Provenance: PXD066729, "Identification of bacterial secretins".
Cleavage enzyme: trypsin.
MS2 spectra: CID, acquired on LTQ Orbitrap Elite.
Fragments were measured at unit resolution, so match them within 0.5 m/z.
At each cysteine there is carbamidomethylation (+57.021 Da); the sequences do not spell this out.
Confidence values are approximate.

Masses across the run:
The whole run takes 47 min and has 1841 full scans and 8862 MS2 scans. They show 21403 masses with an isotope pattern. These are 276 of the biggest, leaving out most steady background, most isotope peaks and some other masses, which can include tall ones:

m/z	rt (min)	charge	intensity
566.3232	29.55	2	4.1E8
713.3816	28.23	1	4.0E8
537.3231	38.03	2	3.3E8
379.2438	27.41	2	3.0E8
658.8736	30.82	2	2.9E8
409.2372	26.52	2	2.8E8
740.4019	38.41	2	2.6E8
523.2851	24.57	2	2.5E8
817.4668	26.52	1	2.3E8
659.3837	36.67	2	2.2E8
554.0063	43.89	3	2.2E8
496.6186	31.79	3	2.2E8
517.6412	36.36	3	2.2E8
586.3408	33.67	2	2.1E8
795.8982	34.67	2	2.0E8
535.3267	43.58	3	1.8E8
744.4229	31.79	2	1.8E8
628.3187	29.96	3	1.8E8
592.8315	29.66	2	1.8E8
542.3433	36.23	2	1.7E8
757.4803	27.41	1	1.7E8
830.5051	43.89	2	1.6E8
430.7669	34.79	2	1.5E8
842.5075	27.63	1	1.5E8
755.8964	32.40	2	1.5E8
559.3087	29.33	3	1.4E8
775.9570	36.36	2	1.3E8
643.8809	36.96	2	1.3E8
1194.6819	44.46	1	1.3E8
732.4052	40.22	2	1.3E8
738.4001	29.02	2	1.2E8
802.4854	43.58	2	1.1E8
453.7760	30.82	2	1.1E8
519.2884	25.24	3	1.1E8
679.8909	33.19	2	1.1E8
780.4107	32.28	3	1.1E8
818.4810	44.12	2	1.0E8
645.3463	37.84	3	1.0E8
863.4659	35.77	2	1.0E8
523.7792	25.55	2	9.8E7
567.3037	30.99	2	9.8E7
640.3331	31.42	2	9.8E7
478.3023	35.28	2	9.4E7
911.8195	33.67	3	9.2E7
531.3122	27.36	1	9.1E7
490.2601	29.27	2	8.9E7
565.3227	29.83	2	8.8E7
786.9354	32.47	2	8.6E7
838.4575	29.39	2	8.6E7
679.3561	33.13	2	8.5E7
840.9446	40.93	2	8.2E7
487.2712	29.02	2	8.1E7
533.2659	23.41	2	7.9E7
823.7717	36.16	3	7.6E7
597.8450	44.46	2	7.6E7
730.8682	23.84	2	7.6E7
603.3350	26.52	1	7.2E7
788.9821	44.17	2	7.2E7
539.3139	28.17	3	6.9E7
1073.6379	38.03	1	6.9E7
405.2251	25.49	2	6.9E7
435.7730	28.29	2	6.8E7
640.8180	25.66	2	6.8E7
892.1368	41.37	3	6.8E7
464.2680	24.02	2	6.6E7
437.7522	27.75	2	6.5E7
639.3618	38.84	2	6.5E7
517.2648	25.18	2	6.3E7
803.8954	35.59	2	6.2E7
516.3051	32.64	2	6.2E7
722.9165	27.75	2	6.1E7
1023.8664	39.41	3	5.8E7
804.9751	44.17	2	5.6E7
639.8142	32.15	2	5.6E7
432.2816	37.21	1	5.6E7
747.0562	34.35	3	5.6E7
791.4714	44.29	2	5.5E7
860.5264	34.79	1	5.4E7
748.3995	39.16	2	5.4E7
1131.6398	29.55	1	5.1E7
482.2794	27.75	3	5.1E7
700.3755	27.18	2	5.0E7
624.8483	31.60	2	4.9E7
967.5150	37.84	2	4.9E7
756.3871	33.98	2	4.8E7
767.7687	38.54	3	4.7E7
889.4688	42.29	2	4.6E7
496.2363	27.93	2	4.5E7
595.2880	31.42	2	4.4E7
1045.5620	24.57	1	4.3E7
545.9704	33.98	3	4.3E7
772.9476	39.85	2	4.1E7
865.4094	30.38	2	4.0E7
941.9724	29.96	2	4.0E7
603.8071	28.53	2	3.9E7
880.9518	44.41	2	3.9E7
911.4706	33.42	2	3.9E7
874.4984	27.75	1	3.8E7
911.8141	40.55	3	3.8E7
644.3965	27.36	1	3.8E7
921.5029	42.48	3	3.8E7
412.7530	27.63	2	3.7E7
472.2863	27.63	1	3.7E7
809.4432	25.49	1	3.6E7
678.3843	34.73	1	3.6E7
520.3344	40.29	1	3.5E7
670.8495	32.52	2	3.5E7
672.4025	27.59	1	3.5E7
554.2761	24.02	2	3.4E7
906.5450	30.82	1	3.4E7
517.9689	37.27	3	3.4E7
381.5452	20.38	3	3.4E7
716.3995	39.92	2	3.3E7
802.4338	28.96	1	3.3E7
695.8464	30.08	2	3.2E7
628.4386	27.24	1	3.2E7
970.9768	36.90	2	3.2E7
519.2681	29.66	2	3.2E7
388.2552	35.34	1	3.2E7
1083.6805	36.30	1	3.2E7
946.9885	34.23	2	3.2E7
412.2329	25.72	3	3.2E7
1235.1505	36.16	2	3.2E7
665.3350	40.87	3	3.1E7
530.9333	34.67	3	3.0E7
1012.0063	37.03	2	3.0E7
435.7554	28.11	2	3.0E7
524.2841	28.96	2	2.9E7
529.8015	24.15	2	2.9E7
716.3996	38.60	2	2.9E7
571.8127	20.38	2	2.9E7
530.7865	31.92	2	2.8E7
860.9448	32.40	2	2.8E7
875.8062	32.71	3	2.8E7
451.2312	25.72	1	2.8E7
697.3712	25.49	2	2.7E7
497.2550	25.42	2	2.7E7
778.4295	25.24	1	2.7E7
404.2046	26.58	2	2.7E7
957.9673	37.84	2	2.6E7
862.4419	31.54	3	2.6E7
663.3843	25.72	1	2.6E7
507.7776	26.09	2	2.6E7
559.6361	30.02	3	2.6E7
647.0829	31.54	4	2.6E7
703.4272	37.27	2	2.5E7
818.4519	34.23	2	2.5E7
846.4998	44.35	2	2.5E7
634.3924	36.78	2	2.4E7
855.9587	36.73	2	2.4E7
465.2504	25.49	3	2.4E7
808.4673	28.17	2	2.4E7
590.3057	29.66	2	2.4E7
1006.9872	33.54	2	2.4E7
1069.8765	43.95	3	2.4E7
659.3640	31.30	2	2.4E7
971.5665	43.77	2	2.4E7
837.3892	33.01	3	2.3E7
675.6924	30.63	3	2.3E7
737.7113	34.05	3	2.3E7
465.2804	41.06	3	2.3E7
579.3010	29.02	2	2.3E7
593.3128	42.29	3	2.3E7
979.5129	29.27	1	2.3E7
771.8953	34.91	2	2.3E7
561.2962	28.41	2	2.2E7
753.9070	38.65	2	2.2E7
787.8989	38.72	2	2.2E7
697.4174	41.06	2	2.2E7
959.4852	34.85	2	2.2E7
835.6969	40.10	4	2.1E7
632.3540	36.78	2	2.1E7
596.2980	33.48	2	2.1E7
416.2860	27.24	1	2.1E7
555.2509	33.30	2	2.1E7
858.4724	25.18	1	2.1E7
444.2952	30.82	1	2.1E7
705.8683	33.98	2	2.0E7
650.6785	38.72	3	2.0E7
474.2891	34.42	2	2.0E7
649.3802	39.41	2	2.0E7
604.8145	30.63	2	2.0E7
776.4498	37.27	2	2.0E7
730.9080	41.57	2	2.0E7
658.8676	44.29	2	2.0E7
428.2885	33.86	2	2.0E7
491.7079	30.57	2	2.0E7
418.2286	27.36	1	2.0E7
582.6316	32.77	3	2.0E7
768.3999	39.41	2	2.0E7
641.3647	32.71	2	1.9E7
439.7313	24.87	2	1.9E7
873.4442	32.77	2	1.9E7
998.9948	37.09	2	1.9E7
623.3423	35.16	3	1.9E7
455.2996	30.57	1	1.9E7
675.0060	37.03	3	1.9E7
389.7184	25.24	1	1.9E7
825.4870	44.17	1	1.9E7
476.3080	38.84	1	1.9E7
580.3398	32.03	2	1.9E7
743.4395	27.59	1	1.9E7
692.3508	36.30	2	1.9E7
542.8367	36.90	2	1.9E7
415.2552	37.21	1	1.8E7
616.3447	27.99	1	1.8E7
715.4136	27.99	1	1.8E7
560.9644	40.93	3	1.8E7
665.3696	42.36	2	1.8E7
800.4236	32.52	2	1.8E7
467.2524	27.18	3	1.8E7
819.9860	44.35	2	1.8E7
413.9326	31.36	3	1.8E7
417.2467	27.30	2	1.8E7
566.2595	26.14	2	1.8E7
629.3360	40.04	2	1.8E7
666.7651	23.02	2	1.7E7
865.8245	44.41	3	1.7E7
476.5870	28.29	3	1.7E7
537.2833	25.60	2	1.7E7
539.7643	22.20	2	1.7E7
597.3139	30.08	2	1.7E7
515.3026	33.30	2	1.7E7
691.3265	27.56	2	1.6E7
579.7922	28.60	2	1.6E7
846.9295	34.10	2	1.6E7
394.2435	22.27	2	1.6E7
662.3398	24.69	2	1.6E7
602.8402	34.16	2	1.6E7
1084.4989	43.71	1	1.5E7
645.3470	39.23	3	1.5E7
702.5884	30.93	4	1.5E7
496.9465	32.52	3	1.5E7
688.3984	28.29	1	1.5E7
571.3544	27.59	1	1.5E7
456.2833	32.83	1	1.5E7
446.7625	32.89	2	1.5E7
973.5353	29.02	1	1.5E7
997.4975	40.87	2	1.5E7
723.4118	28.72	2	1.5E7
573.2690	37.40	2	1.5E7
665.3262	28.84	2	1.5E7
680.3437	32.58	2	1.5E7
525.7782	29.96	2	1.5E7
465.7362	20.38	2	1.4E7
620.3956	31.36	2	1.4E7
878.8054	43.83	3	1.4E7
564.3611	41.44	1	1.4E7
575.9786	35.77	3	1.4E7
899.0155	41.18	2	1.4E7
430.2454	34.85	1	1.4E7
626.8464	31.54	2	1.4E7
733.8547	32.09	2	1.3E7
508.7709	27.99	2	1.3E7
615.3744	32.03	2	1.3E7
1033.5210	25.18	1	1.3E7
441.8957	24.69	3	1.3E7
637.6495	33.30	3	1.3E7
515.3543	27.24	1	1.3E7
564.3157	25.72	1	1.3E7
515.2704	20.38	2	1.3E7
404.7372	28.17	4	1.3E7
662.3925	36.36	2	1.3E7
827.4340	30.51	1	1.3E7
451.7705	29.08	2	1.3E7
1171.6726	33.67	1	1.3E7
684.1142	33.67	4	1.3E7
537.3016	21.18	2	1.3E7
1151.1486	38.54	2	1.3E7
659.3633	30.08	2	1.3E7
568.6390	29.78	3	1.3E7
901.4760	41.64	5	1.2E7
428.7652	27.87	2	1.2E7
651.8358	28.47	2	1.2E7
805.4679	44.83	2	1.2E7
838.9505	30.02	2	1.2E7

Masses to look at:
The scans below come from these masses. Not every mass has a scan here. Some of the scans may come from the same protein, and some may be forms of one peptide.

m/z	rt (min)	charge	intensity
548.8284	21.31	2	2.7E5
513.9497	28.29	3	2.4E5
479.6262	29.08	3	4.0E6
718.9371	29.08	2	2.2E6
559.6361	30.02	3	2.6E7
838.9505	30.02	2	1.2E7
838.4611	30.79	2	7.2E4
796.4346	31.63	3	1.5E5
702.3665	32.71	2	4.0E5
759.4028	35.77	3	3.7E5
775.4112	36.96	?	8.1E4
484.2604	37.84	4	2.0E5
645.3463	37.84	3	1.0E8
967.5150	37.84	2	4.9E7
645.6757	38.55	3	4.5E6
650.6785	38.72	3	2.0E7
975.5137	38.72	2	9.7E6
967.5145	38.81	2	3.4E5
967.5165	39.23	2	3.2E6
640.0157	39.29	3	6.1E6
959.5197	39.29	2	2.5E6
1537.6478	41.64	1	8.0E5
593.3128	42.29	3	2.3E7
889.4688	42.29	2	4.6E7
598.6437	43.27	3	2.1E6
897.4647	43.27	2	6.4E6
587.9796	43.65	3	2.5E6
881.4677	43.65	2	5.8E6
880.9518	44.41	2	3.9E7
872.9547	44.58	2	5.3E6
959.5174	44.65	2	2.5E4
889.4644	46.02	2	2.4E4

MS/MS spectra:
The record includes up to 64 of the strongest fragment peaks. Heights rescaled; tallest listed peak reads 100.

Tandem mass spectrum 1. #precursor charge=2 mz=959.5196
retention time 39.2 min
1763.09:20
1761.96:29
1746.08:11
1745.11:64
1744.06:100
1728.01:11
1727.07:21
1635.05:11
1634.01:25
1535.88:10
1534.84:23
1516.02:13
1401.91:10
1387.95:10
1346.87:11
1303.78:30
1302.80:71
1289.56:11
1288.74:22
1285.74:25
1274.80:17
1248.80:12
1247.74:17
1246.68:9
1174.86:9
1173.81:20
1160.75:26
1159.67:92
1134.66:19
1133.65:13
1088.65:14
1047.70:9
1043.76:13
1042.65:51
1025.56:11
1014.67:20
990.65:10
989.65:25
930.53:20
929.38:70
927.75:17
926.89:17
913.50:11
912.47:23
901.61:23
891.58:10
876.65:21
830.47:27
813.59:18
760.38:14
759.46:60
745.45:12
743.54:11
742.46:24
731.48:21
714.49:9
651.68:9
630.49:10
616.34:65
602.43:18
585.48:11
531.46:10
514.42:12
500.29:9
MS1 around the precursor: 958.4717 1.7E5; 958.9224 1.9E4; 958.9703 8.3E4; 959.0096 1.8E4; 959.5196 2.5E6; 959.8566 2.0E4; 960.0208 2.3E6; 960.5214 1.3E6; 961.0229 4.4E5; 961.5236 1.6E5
Ions assigned: b15 at 1744.06, y10 at 1159.67, b11 at 1302.80, b8 at 929.38, y5 at 616.34, b15 13C at 1745.11, b6 at 759.46, b9 at 1042.65, b11 13C at 1303.78, y15 at 1761.96, b7 at 830.47, y10 13C at 1160.75, b11-NH3 at 1285.74, y14 at 1634.01, y8 at 989.65, b6-NH3 at 742.46, b8-NH3 at 912.47, y13 at 1534.84, y11 at 1288.74, a6 at 731.48, b15-NH3 at 1727.07, y7 at 876.65, b10 at 1173.81, y15 13C at 1763.09, b8 13C at 930.53, b7-NH3 at 813.59, a5 at 602.43, y9 at 1088.65, b6 13C at 760.38, b9 13C at 1043.76, b13 at 1516.02, b4-NH3 at 514.42, y6 at 745.45, b6-NH3 13C at 743.54, b8-NH3 13C at 913.50, b15-NH3 13C at 1728.01, y11 13C at 1289.56, y14 13C at 1635.05, b9-NH3 at 1025.56, b4 at 531.46, y8 13C at 990.65, b5 at 630.49, y12 at 1387.95, b12 at 1401.91, y13 13C at 1535.88, b10 13C at 1174.86, y4-NH3 at 500.29
Assignment: RQVFVEAVIMEVNLDR
Match confidence: firm

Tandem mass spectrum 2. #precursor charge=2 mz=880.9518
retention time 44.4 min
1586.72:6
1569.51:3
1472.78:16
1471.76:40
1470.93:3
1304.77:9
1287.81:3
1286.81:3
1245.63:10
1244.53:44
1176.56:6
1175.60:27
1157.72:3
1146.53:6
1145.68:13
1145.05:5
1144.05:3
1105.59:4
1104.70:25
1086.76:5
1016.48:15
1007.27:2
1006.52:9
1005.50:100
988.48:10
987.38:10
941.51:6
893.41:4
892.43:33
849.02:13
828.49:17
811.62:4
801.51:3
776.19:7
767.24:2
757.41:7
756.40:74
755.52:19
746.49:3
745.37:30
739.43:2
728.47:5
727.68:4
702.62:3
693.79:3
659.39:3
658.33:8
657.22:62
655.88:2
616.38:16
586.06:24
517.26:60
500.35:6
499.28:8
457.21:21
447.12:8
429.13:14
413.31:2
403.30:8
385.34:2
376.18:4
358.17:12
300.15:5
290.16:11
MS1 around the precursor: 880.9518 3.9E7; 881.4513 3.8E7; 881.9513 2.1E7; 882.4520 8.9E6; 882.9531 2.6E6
Relative to scan 1, the neutral mass is about 157.14 Da lighter. The peaks in common include that scan's y5 and y6. Moved by the same mass: that scan's b10 to 1016.48 (b9 here), b11 to 1145.68 (b10 here), b12 to 1244.53 (b11 here), b15 to 1586.72 (b14 here).
Ions assigned: y8 at 1005.50, b7 at 756.40, b6 at 657.22, y4 at 517.26, b11 at 1244.53, b13 at 1471.76, y7 at 892.43, y6 at 745.37, y10 at 1175.60, y9 at 1104.70, b4 at 457.21, b13 13C at 1472.78, y5 at 616.38, b9 at 1016.48, a4 at 429.13, b10 at 1145.68, b3 at 358.17, y2 at 290.16, b11 13C at 1245.63, y11 at 1304.77, y8 13C at 1006.52, y3 at 403.30, y4-H2O at 499.28, b6 13C at 658.33, b7 13C at 757.41, b10 13C at 1146.53, b14 at 1586.72, y10 13C at 1176.56, y9 13C at 1105.59, y7 13C at 893.41, y6 13C at 746.49, y10-H2O at 1157.72, y3-H2O at 385.34, b7-NH3 at 739.43
Assignment: (pyro)-QVFVEAVIM(ox)EVNLDR
Match confidence: firm

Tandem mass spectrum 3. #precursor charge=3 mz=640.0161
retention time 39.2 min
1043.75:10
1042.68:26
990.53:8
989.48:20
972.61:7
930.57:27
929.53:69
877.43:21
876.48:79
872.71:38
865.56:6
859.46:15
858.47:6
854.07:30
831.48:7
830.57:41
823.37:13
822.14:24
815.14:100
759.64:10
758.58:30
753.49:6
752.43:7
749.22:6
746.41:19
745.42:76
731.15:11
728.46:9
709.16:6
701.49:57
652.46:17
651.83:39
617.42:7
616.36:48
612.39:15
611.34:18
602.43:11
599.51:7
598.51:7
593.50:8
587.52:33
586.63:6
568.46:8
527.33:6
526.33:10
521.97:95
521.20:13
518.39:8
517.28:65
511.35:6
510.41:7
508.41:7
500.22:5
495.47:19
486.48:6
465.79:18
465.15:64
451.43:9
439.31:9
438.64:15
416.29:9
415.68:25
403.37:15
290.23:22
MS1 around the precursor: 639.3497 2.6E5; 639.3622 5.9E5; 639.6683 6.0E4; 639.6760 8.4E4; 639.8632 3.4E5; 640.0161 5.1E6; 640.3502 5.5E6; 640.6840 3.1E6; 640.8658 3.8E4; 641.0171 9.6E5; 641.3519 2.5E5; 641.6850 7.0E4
Same neutral mass as scan 1, at another charge and at about the same time. The peaks in common include that scan's b7, b8, b9, y5, y6, y7 and y8.
Ions assigned: b14++ at 815.14, b9++ at 521.97, y7 at 876.48, y6 at 745.42, b8 at 929.53, y4 at 517.28, b8++ at 465.15, b12++ at 701.49, y5 at 616.36, b7 at 830.57, b11++ at 651.83, b15++ at 872.71, b10++ at 587.52, b13++ at 758.58, b8 13C at 930.57, b9 at 1042.68, b7++ at 415.68, y2 at 290.23, y7 13C at 877.43, y8 at 989.48, y6 13C at 746.41, y8++ at 495.47, y7-NH3 at 859.46, y3 at 403.37, a5 at 602.43, b9 13C at 1043.75, y6-NH3 at 728.46, y4 13C at 518.39, y8 13C at 990.53, y5 13C at 617.42, b7 13C at 831.48, y7-H2O at 858.47, y4-NH3 at 500.22
Assignment: RQVFVEAVIMEVNLDR
Match confidence: firm

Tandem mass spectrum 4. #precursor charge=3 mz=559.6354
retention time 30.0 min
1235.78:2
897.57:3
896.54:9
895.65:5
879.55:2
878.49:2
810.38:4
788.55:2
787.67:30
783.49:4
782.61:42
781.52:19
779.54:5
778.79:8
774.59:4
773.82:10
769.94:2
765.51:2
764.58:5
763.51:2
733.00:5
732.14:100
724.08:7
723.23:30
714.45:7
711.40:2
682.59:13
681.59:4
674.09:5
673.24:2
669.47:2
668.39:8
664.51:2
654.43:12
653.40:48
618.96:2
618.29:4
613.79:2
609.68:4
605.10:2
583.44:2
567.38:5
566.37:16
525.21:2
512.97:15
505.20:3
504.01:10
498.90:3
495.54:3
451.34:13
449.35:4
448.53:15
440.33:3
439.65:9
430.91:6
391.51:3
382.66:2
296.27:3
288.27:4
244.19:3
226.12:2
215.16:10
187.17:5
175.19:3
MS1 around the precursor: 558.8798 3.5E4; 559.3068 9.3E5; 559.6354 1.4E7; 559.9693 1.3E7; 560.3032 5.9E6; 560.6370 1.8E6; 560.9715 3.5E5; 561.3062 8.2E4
Ions assigned: y12++ at 732.14, y5 at 653.40, y13++ or y6 at 782.61, y12-H2O++ at 723.23, b7 at 781.52, y4 at 566.37, b9++ at 512.97, b8++ at 448.53, y3 at 451.34, y11++ at 682.59, y5 13C at 654.43, y13-H2O++ or y13-NH3++ at 773.82, b9-H2O++ at 504.01, b2 at 215.16, y7 at 896.54, b6 at 668.39, a2 at 187.17, b8 at 895.65, y4 13C at 567.38, y10++ at 618.29, y2 at 288.27, b3-H2O at 296.27, b7++ at 391.51, y1 at 175.19, y7 13C at 897.57, y10 at 1235.78, b6 13C at 669.47
Assignment: LTVKPQ(deam)INESDYIR
Match confidence: firm

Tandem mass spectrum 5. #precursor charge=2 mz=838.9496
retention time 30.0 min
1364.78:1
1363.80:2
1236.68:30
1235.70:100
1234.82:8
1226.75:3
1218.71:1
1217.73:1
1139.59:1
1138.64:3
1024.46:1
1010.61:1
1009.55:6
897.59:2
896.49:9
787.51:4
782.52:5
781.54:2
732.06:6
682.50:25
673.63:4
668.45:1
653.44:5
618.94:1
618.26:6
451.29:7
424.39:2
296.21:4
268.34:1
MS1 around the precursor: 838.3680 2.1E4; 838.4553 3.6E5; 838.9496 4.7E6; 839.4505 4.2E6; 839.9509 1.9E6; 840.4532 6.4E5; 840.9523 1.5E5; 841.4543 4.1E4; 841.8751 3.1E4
The same neutral mass as scan 4, at another charge and at about the same time. Recurring here: scan 4's b7, y3, y5, y7, y10, y10++, y11++ and y12++.
Ions assigned: y10 at 1235.70, y10 13C at 1236.68, y11++ at 682.50, y7 at 896.49, y3 at 451.29, y8 at 1009.55, y10++ at 618.26, y12++ at 732.06, y5 at 653.44, b3-H2O at 296.21, y11-H2O++ at 673.63, b11 at 1226.75, y9 at 1138.64, y11 at 1363.80, b7 at 781.54, b4-H2O at 424.39, y7 13C at 897.59, y8 13C at 1010.61, y10-H2O at 1217.73, y11 13C at 1364.78, b6 at 668.45, y9 13C at 1139.59
Assignment: LTVKPQ(deam)INESDYIR
Match confidence: firm

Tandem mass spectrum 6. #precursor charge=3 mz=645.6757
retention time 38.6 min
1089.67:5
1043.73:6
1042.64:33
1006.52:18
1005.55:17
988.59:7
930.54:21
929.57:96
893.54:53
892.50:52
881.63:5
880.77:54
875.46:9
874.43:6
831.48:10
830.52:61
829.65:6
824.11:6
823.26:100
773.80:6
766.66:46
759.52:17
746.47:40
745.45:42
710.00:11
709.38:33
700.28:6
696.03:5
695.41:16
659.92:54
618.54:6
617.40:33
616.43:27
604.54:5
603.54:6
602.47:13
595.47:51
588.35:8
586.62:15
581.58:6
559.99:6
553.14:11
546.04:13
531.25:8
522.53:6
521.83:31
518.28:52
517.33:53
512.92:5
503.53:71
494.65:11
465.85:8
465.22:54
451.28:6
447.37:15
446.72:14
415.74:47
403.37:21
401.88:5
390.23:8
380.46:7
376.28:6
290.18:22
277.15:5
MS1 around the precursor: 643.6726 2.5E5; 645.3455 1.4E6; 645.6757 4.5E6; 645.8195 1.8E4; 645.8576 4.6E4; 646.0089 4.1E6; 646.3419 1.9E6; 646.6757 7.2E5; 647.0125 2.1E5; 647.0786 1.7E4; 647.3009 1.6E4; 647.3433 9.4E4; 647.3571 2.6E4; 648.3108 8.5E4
Compared with scan 3, the neutral mass is about 16.98 Da heavier. The peaks in common include that scan's b7, b7++, b8, b8++, b9, b9++, y2 and y3. Moved by the same mass, divided by the ion's charge: scan 3's b11++ to 659.92, b14++ to 823.26, y7 to 893.54, y8 to 1006.52.
Ions assigned: b14++ at 823.26, b8 at 929.57, b7 at 830.52, b11++ at 659.92, b8++ at 465.22, y7 at 893.54, y4 at 518.28, b10++ at 595.47, b7++ at 415.74, y6 at 746.47, b9 at 1042.64, b12++ at 709.38, y5 at 617.40, b9++ at 521.83, y2 at 290.18, y3 at 403.37, b8 13C at 930.54, y8 at 1006.52, b6 at 759.52, b10-H2O++ at 586.62, y7++ at 447.37, a5 at 602.47, y9++ at 553.14, b7 13C at 831.48, y7-H2O at 875.46, b4 at 531.25, y8-H2O at 988.59, b6++ at 380.46, y5 13C at 618.54, b9 13C at 1043.73, b9-H2O++ at 512.92
Assignment: RQVFVEAVIM(ox)EVN(deam)LDR
Match confidence: tentative
Alternatives: RQVFVEAVIM(ox)EVNLDR selected as M+1, speculative

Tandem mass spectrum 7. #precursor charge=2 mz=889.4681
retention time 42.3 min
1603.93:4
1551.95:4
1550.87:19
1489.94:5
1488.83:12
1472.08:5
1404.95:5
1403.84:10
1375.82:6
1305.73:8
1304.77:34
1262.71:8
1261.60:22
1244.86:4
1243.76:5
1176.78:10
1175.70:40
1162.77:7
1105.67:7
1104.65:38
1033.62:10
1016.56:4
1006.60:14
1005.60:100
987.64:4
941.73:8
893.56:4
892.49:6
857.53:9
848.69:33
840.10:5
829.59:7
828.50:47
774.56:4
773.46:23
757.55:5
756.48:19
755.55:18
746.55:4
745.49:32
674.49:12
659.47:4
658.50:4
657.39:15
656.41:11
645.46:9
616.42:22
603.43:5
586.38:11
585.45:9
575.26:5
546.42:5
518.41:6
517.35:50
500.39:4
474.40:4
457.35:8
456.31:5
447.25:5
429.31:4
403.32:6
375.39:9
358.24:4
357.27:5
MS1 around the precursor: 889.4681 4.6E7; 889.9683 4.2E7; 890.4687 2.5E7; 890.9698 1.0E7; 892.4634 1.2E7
Relative to scan 2, the neutral mass is about 17.03 Da heavier. Recurring here: scan 2's y4, y5, y6, y7, y8, y9, y10 and y11. Shifted by that mass: scan 2's b3 to 375.39, b4 to 474.40, b6 to 674.49, b7 to 773.46, b9 to 1033.62.
Ions assigned: y8 at 1005.60, y4 at 517.35, y10 at 1175.70, y9 at 1104.65, y11 at 1304.77, y6 at 745.49, b7 at 773.46, y5 at 616.42, b11 at 1261.60, b7-NH3 at 756.48, y13 at 1550.87, b7-H2O at 755.55, b6-NH3 at 657.39, y8 13C at 1006.60, b13 at 1488.83, b6 at 674.49, b5-NH3 at 586.38, b6-H2O at 656.41, y12 at 1403.84, b9 at 1033.62, y10 13C at 1176.78, b5-H2O at 585.45, b3 at 375.39, b11 13C at 1262.71, y11 13C at 1305.73, b4-NH3 at 457.35, y9 13C at 1105.67, b10 at 1162.77, b12 at 1375.82, y3 at 403.32, y7 at 892.49, y4 13C at 518.41, b4-H2O at 456.31, b11-H2O at 1243.76, b7-NH3 13C at 757.55, b3-H2O at 357.27, b13 13C at 1489.94, b5 at 603.43, y12 13C at 1404.95, y7 13C at 893.56, b11-H2O 13C at 1244.86, y13 13C at 1551.95, b9-NH3 at 1016.56, b4 at 474.40, y8-H2O at 987.64, y4-NH3 at 500.39, b14 at 1603.93, b6-NH3 13C at 658.50, y6 13C at 746.55, b7 13C at 774.56
Assignment: QVFVEAVIM(ox)EVNLDR
Match confidence: firm

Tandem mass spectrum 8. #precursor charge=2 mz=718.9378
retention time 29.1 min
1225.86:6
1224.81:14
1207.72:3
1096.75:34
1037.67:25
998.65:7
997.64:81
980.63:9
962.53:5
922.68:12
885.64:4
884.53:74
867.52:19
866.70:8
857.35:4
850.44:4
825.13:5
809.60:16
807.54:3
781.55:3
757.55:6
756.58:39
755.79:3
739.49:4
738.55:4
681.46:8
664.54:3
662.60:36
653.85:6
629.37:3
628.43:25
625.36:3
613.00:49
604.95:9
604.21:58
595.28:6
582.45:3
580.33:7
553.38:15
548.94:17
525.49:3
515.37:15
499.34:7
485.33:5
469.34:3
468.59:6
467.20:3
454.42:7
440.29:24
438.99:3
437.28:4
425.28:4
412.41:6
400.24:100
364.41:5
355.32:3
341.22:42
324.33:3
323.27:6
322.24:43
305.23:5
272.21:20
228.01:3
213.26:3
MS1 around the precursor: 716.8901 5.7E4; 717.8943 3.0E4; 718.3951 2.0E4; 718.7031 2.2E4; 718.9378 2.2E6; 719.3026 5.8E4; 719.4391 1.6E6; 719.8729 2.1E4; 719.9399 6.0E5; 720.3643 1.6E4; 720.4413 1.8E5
Ions assigned: y3 at 400.24, y8 at 997.64, y7 at 884.53, y10++ at 613.00, b3 at 341.22, y6 at 756.58, y11++ at 662.60, y9 at 1096.75, y5 at 628.43, b9 at 1037.67, b4 at 440.29, y2 at 272.21, y7-NH3 at 867.52, y9++ at 548.94, b7 at 809.60, b5 at 553.38, y4 at 515.37, y10 at 1224.81, b8 at 922.68, y8-NH3 at 980.63, b6 at 681.46, y8++ at 499.34, y8 13C at 998.65, y6 13C at 757.55, a4 at 412.41, y10 13C at 1225.86, y6-NH3 at 739.49, y6-H2O at 738.55, y7 13C at 885.64, b2 at 213.26, a5 at 525.49, y5 13C at 629.37, y10-NH3 at 1207.72, b6-NH3 at 664.54, a7 at 781.55
Assignment: IVQVIQQLDKPR
Match confidence: firm

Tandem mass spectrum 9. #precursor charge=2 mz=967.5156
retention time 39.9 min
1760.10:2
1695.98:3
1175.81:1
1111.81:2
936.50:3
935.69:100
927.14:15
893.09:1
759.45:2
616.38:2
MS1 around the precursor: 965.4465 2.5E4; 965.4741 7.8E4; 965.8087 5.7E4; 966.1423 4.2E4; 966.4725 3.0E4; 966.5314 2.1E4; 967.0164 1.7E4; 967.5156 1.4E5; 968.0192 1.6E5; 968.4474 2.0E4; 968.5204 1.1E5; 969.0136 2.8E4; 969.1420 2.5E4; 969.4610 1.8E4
Ions assigned: b6 at 759.45, y5 at 616.38
Assignment: RQVFVEAVIM(ox)EVNLDR
Match confidence: tentative

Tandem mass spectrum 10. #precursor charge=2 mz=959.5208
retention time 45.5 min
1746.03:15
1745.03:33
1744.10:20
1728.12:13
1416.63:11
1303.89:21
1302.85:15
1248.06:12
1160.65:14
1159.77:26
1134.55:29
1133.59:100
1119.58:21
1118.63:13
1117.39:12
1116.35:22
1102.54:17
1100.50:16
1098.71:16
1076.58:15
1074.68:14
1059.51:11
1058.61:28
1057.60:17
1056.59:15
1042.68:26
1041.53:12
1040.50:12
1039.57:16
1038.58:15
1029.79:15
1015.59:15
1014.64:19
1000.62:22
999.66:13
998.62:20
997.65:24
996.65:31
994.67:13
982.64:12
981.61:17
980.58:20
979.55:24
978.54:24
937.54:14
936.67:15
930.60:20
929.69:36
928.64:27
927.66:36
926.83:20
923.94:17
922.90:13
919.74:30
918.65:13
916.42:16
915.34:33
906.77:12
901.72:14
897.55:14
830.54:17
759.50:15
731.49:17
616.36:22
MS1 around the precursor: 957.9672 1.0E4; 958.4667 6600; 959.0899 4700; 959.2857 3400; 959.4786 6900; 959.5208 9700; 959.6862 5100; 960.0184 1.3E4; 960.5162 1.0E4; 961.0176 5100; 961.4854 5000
Same neutral mass as scan 3, at another charge, but 6 min later. Recurring here: scan 3's b7, b8, b9 and y5.
Ions assigned: b8 at 929.69, y15-NH3 at 1745.03, y10 at 1159.77, b9 at 1042.68, y5 at 616.36, b15 at 1744.10, b8 13C at 930.60, a6 at 731.49, b7 at 830.54, y15-NH3 13C at 1746.03, b11 at 1302.85, b6 at 759.50, y10 13C at 1160.65
Assignment: RQVFVEAVIMEVNLDR
Match confidence: good

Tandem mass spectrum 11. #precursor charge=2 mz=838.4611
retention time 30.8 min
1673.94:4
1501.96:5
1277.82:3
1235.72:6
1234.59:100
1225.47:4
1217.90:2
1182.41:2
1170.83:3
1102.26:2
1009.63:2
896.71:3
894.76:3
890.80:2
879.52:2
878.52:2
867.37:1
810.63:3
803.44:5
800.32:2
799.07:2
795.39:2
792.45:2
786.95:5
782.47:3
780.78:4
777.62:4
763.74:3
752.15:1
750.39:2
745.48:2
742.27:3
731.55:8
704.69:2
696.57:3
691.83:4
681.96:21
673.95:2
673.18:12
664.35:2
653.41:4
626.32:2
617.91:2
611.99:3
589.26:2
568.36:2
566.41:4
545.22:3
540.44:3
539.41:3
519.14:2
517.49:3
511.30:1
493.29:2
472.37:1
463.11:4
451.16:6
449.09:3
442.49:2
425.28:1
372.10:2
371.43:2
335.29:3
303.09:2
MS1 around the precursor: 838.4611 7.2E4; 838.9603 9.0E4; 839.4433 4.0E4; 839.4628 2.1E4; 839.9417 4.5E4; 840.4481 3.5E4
Relative to scan 4, the neutral mass is about 0.98 Da lighter. Recurring here: that scan's y3, y4 and y5.
Ions assigned: y10 at 1234.59, y11++ at 681.96, y11-H2O++ at 673.18, y12++ at 731.55, y3 at 451.16, y10 13C at 1235.72, b13 at 1501.96, y4 at 566.41, y5 at 653.41, y6 at 782.47, b5 at 539.41, b8 at 894.76, b7-NH3 at 763.74, y7-H2O at 878.52
Assignment: LTVKPQINESDYIR
Match confidence: firm

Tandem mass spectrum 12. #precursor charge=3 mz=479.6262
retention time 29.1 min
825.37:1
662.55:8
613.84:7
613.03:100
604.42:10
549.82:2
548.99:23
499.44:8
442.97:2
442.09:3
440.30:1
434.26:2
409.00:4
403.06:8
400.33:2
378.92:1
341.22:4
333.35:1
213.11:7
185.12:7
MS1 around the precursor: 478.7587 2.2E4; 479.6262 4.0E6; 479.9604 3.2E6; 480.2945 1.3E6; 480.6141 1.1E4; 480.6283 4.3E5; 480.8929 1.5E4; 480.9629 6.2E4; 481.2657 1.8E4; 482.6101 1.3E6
The same neutral mass as scan 8, at another charge and at about the same time. Recurring here: that scan's b2, b4, y3, y8++, y9++, y10++ and y11++.
Ions assigned: y10++ at 613.03, y9++ at 548.99, y8++ at 499.44, y11++ at 662.55, a2 at 185.12, b2 at 213.11, y10+++ at 409.00, y11+++ at 442.09, y3 at 400.33, b4 at 440.30
Assignment: IVQVIQQLDKPR
Match confidence: firm

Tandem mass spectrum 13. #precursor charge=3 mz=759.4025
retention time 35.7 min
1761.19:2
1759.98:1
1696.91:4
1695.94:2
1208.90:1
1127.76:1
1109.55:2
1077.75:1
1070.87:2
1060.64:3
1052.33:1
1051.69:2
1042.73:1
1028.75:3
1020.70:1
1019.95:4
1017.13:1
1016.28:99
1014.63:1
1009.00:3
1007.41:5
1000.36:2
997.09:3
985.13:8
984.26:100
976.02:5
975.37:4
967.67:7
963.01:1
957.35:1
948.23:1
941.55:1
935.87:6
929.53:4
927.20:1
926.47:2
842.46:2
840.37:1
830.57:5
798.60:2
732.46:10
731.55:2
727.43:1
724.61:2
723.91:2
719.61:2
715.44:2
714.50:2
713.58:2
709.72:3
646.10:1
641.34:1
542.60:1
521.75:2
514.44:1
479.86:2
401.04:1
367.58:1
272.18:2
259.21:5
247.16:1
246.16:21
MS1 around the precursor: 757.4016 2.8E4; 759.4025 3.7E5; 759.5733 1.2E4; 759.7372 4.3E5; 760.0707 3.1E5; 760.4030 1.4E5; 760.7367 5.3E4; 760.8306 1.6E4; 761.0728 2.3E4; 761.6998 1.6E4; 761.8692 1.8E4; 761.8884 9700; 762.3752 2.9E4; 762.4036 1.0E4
Ions assigned: b17++ at 1016.28, y2 at 246.16, y4++ at 259.21, b7 at 830.57, b8 at 929.53, b12++ at 709.72, y18++ at 1060.64, y8++ at 479.86, y12++ at 723.91
Assignment: RQVFVEAVIM(ox)EVNLDRN(deam)AR
Match confidence: firm

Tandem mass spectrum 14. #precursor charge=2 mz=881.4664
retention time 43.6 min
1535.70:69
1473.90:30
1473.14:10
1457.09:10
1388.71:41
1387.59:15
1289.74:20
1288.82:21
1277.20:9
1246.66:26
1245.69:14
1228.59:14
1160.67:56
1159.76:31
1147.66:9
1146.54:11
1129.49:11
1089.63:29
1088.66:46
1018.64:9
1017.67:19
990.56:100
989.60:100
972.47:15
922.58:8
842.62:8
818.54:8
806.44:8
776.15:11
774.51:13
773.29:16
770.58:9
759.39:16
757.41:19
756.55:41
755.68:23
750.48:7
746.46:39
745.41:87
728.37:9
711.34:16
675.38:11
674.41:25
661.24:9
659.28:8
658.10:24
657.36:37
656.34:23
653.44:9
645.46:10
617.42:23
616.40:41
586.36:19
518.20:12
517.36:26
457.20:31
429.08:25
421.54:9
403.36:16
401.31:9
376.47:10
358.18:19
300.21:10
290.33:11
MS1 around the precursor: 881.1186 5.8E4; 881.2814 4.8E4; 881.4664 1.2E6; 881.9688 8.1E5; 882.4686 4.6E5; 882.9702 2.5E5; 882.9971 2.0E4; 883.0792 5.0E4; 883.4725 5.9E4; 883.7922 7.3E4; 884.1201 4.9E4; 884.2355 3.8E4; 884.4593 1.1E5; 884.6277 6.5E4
Against scan 7, this peptide measures about 16.00 Da lighter. Shared peaks include scan 7's b6, y3, y4, y5 and y6. Moved by the same mass: that scan's b9 to 1017.67, b10 to 1146.54, b11 to 1245.69, y8 to 989.60, y9 to 1088.66.
Ions assigned: y8 at 989.60, y6 at 745.41, y9 at 1088.66, y5 at 616.40, y6 13C at 746.46, b6-NH3 at 657.36, y10 at 1159.76, y9 13C at 1089.63, y4 at 517.36, b6 at 674.41, b6-H2O at 656.34, y11 at 1288.82, y11 13C at 1289.74, b5-NH3 at 586.36, b3-NH3 at 358.18, b9 at 1017.67, y3 at 403.36, b11 at 1245.69, y4 13C at 518.20, b6 13C at 675.38, b10 at 1146.54, y2 at 290.33, y6-NH3 at 728.37, b10 13C at 1147.66, b9 13C at 1018.64
Assignment: QVFVEAVIMEVNLDR
Match confidence: firm

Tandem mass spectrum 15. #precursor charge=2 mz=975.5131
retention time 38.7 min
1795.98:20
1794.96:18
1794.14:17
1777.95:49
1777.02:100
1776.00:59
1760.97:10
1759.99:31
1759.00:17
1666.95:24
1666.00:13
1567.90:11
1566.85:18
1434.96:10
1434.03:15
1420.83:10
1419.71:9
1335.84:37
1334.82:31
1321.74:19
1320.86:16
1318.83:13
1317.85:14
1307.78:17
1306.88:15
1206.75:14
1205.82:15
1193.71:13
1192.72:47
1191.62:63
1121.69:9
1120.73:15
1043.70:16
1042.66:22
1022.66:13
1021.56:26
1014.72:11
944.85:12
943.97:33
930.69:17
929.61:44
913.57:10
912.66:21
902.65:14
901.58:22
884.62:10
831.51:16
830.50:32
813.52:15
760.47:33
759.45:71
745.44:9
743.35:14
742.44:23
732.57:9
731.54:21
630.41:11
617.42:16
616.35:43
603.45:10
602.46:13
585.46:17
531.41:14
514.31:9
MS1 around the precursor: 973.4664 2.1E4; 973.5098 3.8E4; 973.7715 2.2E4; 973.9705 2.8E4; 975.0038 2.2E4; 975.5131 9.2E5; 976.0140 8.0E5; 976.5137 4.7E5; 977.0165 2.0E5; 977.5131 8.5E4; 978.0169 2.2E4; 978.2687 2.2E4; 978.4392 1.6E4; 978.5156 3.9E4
Against scan 10, this peptide measures about 31.98 Da heavier. Shared peaks include scan 10's b6, b7, b8, b9 and y5. Moved by the same mass: that scan's b11 to 1334.82, b15 to 1776.00, y10 to 1191.62.
Ions assigned: b6 at 759.45, y10 at 1191.62, b15 at 1776.00, y10 13C at 1192.72, b8 at 929.61, y5 at 616.35, b6 13C at 760.47, b7 at 830.50, b11 at 1334.82, y8 at 1021.56, b6-NH3 at 742.44, a8 at 901.58, b9 at 1042.66, a6 at 731.54, y13 at 1566.85, b15-NH3 at 1759.00, b8 13C at 930.69, y5 13C at 617.42, b9 13C at 1043.70, b7 13C at 831.51, b7-NH3 at 813.52, b10 at 1205.82, y9 at 1120.73, b4 at 531.41, b10 13C at 1206.75, b6-NH3 13C at 743.35, y14 at 1666.00, y8 13C at 1022.66, a5 at 602.46, b5 at 630.41, y13 13C at 1567.90, y12 13C at 1420.83, y6 at 745.44, y12 at 1419.71, b4-NH3 at 514.31, y9 13C at 1121.69
Assignment: RQVFVEAVIM(diox)EVNLDR
Match confidence: good

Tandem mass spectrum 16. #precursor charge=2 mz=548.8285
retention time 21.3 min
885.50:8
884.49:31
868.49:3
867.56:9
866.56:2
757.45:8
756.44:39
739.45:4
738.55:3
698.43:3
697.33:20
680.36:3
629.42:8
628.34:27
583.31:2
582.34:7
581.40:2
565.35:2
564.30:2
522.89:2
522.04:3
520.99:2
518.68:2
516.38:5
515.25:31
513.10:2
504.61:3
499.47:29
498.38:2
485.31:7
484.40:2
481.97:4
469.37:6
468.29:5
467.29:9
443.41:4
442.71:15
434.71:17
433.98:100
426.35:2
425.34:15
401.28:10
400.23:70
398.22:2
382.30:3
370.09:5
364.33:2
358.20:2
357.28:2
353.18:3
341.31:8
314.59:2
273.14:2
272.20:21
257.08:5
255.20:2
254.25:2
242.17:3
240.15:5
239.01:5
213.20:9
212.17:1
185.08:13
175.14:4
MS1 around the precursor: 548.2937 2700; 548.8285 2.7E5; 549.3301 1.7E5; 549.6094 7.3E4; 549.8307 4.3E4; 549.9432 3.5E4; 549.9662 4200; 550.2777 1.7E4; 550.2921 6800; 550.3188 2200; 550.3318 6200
Compared with scan 12, this peptide measures about 340.21 Da lighter. The peaks in common include that scan's y3 and y8++. Moved by the same mass, divided by the ion's charge: that scan's y10++ to 442.71 (y7++ here).
Ions assigned: y7-H2O++ at 433.98, y3 at 400.23, y6 at 756.44, y7 at 884.49, y4 at 515.25, y8++ at 499.47, y5 at 628.34, y2 at 272.20, b6 at 697.33, y7++ at 442.71, a2 at 185.08, y3 13C at 401.28, y7-NH3 at 867.56, b2 at 213.20, y7 13C at 885.50, y6 13C at 757.45, y5 13C at 629.42, b3 at 341.31, b5 at 582.34, b4 at 469.37, y4 13C at 516.38, y1 at 175.14, y6-NH3 at 739.45, b6 13C at 698.43, y7-NH3 13C at 868.49, y3-H2O at 382.30, b6-NH3 at 680.36, b5-H2O at 564.30, y2-H2O at 254.25, b5 13C at 583.31
Assignment: VIQQLDKPR
Match confidence: firm

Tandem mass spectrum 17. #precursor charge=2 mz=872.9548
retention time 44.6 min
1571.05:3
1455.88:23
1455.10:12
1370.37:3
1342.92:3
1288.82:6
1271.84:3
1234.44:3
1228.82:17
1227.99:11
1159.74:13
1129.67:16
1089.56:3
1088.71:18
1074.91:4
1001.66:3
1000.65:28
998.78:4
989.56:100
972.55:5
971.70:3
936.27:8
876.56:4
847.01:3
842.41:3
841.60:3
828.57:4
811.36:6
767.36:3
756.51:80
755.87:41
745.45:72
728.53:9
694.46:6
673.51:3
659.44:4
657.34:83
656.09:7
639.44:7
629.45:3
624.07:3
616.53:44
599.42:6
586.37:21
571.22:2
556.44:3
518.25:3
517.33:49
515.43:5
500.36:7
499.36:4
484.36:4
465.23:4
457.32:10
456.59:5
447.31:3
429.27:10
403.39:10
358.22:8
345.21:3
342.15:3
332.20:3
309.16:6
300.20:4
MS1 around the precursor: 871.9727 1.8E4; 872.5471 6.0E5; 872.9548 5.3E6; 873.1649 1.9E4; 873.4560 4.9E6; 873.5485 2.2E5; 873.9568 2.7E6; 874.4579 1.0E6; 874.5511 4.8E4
Relative to scan 2, the neutral mass is about 15.99 Da lighter. Shared peaks include scan 2's b3, b4, b6, b7, y3, y4, y5 and y6. Shifted by that mass: that scan's b9 to 1000.65, b10 to 1129.67, b11 to 1228.82, b13 to 1455.88, y7 to 876.56.
Ions assigned: y8 at 989.56, b6 at 657.34, b7 at 756.51, y6 at 745.45, y4 at 517.33, y5 at 616.53, b9 at 1000.65, b13 at 1455.88, b5 at 586.37, y9 at 1088.71, b11 at 1228.82, b10 at 1129.67, y10 at 1159.74, b4 at 457.32, y3 at 403.39, a4 at 429.27, a7 or y6-NH3 at 728.53, b3 at 358.22, y4-NH3 at 500.36, b6-H2O at 639.44, y12++ at 694.46, y11 at 1288.82, y5-NH3 at 599.42, y4-H2O at 499.36, y7 at 876.56, y8-H2O at 971.70, y9 13C at 1089.56, a8 at 841.60, b12 at 1342.92, y4 13C at 518.25, b9 13C at 1001.66, a6 at 629.45
Assignment: (pyro)-QVFVEAVIMEVNLDR
Match confidence: firm

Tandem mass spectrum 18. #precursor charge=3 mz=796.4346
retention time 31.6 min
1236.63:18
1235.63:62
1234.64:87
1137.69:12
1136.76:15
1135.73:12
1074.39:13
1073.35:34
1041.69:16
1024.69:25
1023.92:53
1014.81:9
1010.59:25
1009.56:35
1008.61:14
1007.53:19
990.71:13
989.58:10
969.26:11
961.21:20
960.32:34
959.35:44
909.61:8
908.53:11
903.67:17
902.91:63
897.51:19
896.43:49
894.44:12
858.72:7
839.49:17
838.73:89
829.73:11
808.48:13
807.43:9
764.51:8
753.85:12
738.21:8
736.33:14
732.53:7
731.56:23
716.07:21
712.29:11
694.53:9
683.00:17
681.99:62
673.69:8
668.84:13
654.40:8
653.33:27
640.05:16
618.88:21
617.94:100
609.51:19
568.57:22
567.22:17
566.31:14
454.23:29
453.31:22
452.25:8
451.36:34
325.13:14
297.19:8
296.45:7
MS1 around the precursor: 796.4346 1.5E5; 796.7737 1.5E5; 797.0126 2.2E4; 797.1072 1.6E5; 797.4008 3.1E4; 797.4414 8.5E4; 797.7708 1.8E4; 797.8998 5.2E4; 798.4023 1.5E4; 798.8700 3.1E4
Compared with scan 11, the neutral mass is about 711.37 Da heavier. Shared peaks include scan 11's y3, y4, y5, y10, y11++ and y12++.
Ions assigned: y10++ at 617.94, y14++ at 838.73, y10 at 1234.64, y15++ at 902.91, y10 13C at 1235.63, y11++ at 681.99, y17++ at 1023.92, y7 at 896.43, y16++ at 959.35, y8 at 1009.56, y3 at 451.36, y18++ at 1073.35, b4-NH3 at 454.23, y5 at 653.33, y8 13C at 1010.59, y12++ at 731.56, b10-H2O++ at 568.57, b4-H2O at 453.31, y18+++ at 716.07, y7 13C at 897.51, b9-H2O at 1007.53, b18-H2O++ at 1041.69, y16+++ at 640.05, y4 at 566.31, b7-NH3 at 808.48, b10-H2O at 1135.73, b17++ at 969.26, b6 at 712.29, b8-H2O at 908.53, b7-H2O at 807.43, y3 13C at 452.25, y5 13C at 654.40, y6-H2O at 764.51
Assignment: QNVELKLTVKPQINESDYIR
Match confidence: firm

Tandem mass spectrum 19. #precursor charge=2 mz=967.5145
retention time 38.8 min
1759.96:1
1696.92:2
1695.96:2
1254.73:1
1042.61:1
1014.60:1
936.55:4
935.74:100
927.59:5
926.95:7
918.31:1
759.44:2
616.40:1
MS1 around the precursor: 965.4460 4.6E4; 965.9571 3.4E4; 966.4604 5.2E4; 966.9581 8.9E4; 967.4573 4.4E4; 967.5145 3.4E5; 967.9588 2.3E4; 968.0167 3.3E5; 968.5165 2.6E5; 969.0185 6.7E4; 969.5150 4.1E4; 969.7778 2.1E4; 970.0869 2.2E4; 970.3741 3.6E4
Relative to scan 10, this peptide measures about 15.99 Da heavier. Recurring here: scan 10's b6, b9 and y5.
Ions assigned: b6 at 759.44, y5 at 616.40, b9 at 1042.61
Assignment: RQVFVEAVIM(ox)EVNLDR
Match confidence: good

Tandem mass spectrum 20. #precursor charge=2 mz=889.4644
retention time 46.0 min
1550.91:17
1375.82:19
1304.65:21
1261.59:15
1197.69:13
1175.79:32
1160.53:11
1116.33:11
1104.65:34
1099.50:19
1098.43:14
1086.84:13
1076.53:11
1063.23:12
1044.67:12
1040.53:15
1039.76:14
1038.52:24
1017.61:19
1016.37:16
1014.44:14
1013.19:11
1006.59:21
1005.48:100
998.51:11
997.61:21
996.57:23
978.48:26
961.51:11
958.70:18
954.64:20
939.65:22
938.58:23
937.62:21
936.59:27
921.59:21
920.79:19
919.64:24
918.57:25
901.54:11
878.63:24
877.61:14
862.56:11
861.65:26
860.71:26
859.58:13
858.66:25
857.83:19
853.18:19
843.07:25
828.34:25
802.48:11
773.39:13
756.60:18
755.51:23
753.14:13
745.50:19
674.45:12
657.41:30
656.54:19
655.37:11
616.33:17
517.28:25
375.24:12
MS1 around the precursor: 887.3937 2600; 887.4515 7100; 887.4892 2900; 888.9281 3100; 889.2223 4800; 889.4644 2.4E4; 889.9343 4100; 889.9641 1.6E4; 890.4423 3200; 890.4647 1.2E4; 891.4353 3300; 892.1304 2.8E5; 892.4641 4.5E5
Same precursor as scan 7, but 4 min later. Recurring here: scan 7's b12, y4, y5, y8, y9, y10, y11 and y13.
Ions assigned: y8 at 1005.48, y9 at 1104.65, y10 at 1175.79, b6-NH3 at 657.41, y4 at 517.28, b7-H2O at 755.51, y8 13C at 1006.59, y11 at 1304.65, b12 at 1375.82, y13 at 1550.91, y5 at 616.33, b11 at 1261.59, b7 at 773.39, b3 at 375.24, b6 at 674.45
Assignment: QVFVEAVIM(ox)EVNLDR
Match confidence: firm

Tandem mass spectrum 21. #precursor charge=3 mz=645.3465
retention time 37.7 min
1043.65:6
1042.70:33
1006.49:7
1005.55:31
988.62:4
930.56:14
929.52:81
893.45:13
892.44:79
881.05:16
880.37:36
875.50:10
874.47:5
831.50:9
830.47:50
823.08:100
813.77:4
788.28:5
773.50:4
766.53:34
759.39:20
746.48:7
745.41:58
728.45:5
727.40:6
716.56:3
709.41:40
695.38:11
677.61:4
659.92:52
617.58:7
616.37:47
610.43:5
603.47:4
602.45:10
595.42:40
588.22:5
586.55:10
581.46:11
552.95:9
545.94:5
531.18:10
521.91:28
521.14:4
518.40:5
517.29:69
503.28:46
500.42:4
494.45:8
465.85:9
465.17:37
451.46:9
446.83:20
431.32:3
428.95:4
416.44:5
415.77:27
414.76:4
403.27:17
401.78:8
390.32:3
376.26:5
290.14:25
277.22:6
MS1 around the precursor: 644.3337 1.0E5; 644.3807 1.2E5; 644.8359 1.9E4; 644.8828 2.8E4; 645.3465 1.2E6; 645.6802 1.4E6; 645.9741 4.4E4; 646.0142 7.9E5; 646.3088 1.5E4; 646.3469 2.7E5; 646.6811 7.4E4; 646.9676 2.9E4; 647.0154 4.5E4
Same neutral mass as scan 19, in a different charge state. Recurring here: scan 19's b6, b9 and y5.
Ions assigned: b14++ at 823.08, b8 at 929.52, y7 at 892.44, y4 at 517.29, y6 at 745.41, b11++ at 659.92, b7 at 830.47, y5 at 616.37, y8++ at 503.28, b12++ at 709.41, b10++ at 595.42, b8++ at 465.17, b15++ at 880.37, b13++ at 766.53, b9 at 1042.70, y8 at 1005.55, b9++ at 521.91, b7++ at 415.77, y2 at 290.14, y7++ at 446.83, b6 at 759.39, y3 at 403.27, b8 13C at 930.56, y7 13C at 893.45, b10-H2O++ at 586.55, y7-NH3 at 875.50, b4 at 531.18, a5 at 602.45, y9++ at 552.95, b7 13C at 831.50, y8-H2O++ at 494.45, y8 13C at 1006.49, y6 13C at 746.48, b9 13C at 1043.65, y6-H2O at 727.40, y4 13C at 518.40, y7-H2O at 874.47
Assignment: RQVFVEAVIM(ox)EVNLDR
Match confidence: firm

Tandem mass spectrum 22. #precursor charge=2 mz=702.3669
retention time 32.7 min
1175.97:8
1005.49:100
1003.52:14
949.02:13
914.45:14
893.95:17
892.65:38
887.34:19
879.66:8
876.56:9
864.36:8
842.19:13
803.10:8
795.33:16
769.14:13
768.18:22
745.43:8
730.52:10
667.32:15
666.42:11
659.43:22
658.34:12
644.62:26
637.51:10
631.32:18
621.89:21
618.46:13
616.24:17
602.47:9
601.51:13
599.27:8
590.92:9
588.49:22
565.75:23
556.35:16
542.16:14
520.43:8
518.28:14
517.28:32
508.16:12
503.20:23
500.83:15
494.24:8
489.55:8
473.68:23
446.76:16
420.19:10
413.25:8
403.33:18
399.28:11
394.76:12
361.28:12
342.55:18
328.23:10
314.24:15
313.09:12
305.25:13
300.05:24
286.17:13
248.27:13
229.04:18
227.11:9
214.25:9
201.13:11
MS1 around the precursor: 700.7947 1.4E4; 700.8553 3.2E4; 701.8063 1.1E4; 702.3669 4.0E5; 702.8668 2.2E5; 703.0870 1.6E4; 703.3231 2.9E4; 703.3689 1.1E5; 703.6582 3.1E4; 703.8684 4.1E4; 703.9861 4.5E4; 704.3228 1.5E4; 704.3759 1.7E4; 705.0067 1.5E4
Relative to scan 20, the neutral mass is about 374.19 Da lighter. The peaks in common include that scan's y4, y5 and y8. Shifted by that mass: that scan's b6 to 300.05 (b3 here), b7 to 399.28 (b4 here), b11 to 887.34 (b8 here).
Ions assigned: y8 at 1005.49, y7 at 892.65, y4 at 517.28, b3 at 300.05, y8++ at 503.20, b6 at 659.43, y10++ at 588.49, b8 at 887.34, y3 at 403.33, b2 at 229.04, y5 at 616.24, y7++ at 446.76, y4 13C at 518.28, b4 at 399.28, a2 at 201.13, b5-H2O at 494.24, y6 at 745.43, y5-NH3 at 599.27
Assignment: VEAVIM(ox)EVNLDR
Match confidence: firm

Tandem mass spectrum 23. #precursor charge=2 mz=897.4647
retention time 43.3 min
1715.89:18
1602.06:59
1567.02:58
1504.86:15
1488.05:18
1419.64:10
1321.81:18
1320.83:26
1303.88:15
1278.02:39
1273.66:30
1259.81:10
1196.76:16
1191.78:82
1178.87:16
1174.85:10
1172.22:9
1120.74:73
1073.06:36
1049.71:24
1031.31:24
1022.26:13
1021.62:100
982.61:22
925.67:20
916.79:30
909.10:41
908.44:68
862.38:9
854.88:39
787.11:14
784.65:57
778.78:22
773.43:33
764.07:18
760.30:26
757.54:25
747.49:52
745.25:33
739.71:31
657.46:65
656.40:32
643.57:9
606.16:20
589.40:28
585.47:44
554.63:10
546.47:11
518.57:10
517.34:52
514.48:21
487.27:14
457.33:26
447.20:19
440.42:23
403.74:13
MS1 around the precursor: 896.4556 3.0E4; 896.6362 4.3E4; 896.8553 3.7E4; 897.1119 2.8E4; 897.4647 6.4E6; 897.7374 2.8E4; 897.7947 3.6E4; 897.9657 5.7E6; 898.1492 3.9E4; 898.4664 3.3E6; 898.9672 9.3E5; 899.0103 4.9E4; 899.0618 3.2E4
Compared with scan 14, the neutral mass is about 32.00 Da heavier. Shared peaks include scan 14's y4 and y6. Moved by the same mass: that scan's b9 to 1049.71, b10 to 1178.87, b11 to 1278.02, y8 to 1021.62, y9 to 1120.74.
Ions assigned: y8 at 1021.62, y10 at 1191.78, y9 at 1120.74, y7 at 908.44, b6-NH3 at 657.46, y13 at 1567.02, y4 at 517.34, b5-H2O at 585.47, b11 at 1278.02, y6 at 745.25, b7 at 773.43, b6-H2O at 656.40, y11 at 1320.83, b4-NH3 at 457.33, b9 at 1049.71, y11 13C at 1321.81, b10 at 1178.87, b13 at 1504.86, b11-H2O at 1259.81, y12 at 1419.64
Assignment: QVFVEAVIM(diox)EVNLDR
Match confidence: good

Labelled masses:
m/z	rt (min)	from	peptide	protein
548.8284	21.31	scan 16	VIQQLDKPR	gspD
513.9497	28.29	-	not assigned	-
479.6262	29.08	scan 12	IVQVIQQLDKPR	gspD
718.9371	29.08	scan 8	IVQVIQQLDKPR	gspD
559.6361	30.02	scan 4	LTVKPQ(deam)INESDYIR	gspD
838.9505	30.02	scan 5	LTVKPQ(deam)INESDYIR	gspD
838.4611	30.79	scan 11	LTVKPQINESDYIR	gspD
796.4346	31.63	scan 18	QNVELKLTVKPQINESDYIR	gspD
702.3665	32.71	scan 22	VEAVIM(ox)EVNLDR	gspD
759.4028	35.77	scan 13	RQVFVEAVIM(ox)EVNLDRN(deam)AR	gspD
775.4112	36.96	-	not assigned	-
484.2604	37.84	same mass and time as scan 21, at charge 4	RQVFVEAVIM(ox)EVNLDR	gspD
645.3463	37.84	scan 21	RQVFVEAVIM(ox)EVNLDR	gspD
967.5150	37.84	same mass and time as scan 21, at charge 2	RQVFVEAVIM(ox)EVNLDR	gspD
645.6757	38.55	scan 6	RQVFVEAVIM(ox)EVN(deam)LDR (uncertain)	gspD
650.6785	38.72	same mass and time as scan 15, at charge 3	RQVFVEAVIM(diox)EVNLDR	gspD
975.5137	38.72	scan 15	RQVFVEAVIM(diox)EVNLDR	gspD
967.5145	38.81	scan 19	RQVFVEAVIM(ox)EVNLDR	gspD
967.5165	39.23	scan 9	RQVFVEAVIM(ox)EVNLDR (uncertain)	gspD, if the peptide is right
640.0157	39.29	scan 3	RQVFVEAVIMEVNLDR	gspD
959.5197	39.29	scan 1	RQVFVEAVIMEVNLDR	gspD
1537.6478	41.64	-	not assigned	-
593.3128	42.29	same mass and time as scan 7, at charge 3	QVFVEAVIM(ox)EVNLDR	gspD
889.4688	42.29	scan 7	QVFVEAVIM(ox)EVNLDR	gspD
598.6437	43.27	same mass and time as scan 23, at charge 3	QVFVEAVIM(diox)EVNLDR	gspD
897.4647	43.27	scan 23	QVFVEAVIM(diox)EVNLDR	gspD
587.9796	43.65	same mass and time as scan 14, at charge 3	QVFVEAVIMEVNLDR	gspD
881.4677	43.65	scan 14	QVFVEAVIMEVNLDR	gspD
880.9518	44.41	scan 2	(pyro)-QVFVEAVIM(ox)EVNLDR	gspD
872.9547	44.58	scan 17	(pyro)-QVFVEAVIMEVNLDR	gspD
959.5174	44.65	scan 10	RQVFVEAVIMEVNLDR	gspD
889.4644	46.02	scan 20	QVFVEAVIM(ox)EVNLDR	gspD

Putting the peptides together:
- Scans 1, 2, 3, 4, 5, 6, 7, 8, 10, 11, 12, 13, 14, 15, 16, 17, 18, 19, 20, 21, 22 and 23: 8 peptides of General secretion pathway protein D (gspD, Q1D9E0, Myxococcus xanthus). These scans cover residues 420-450 and 600-619 of its 863 residues. Scan 9 may belong here too.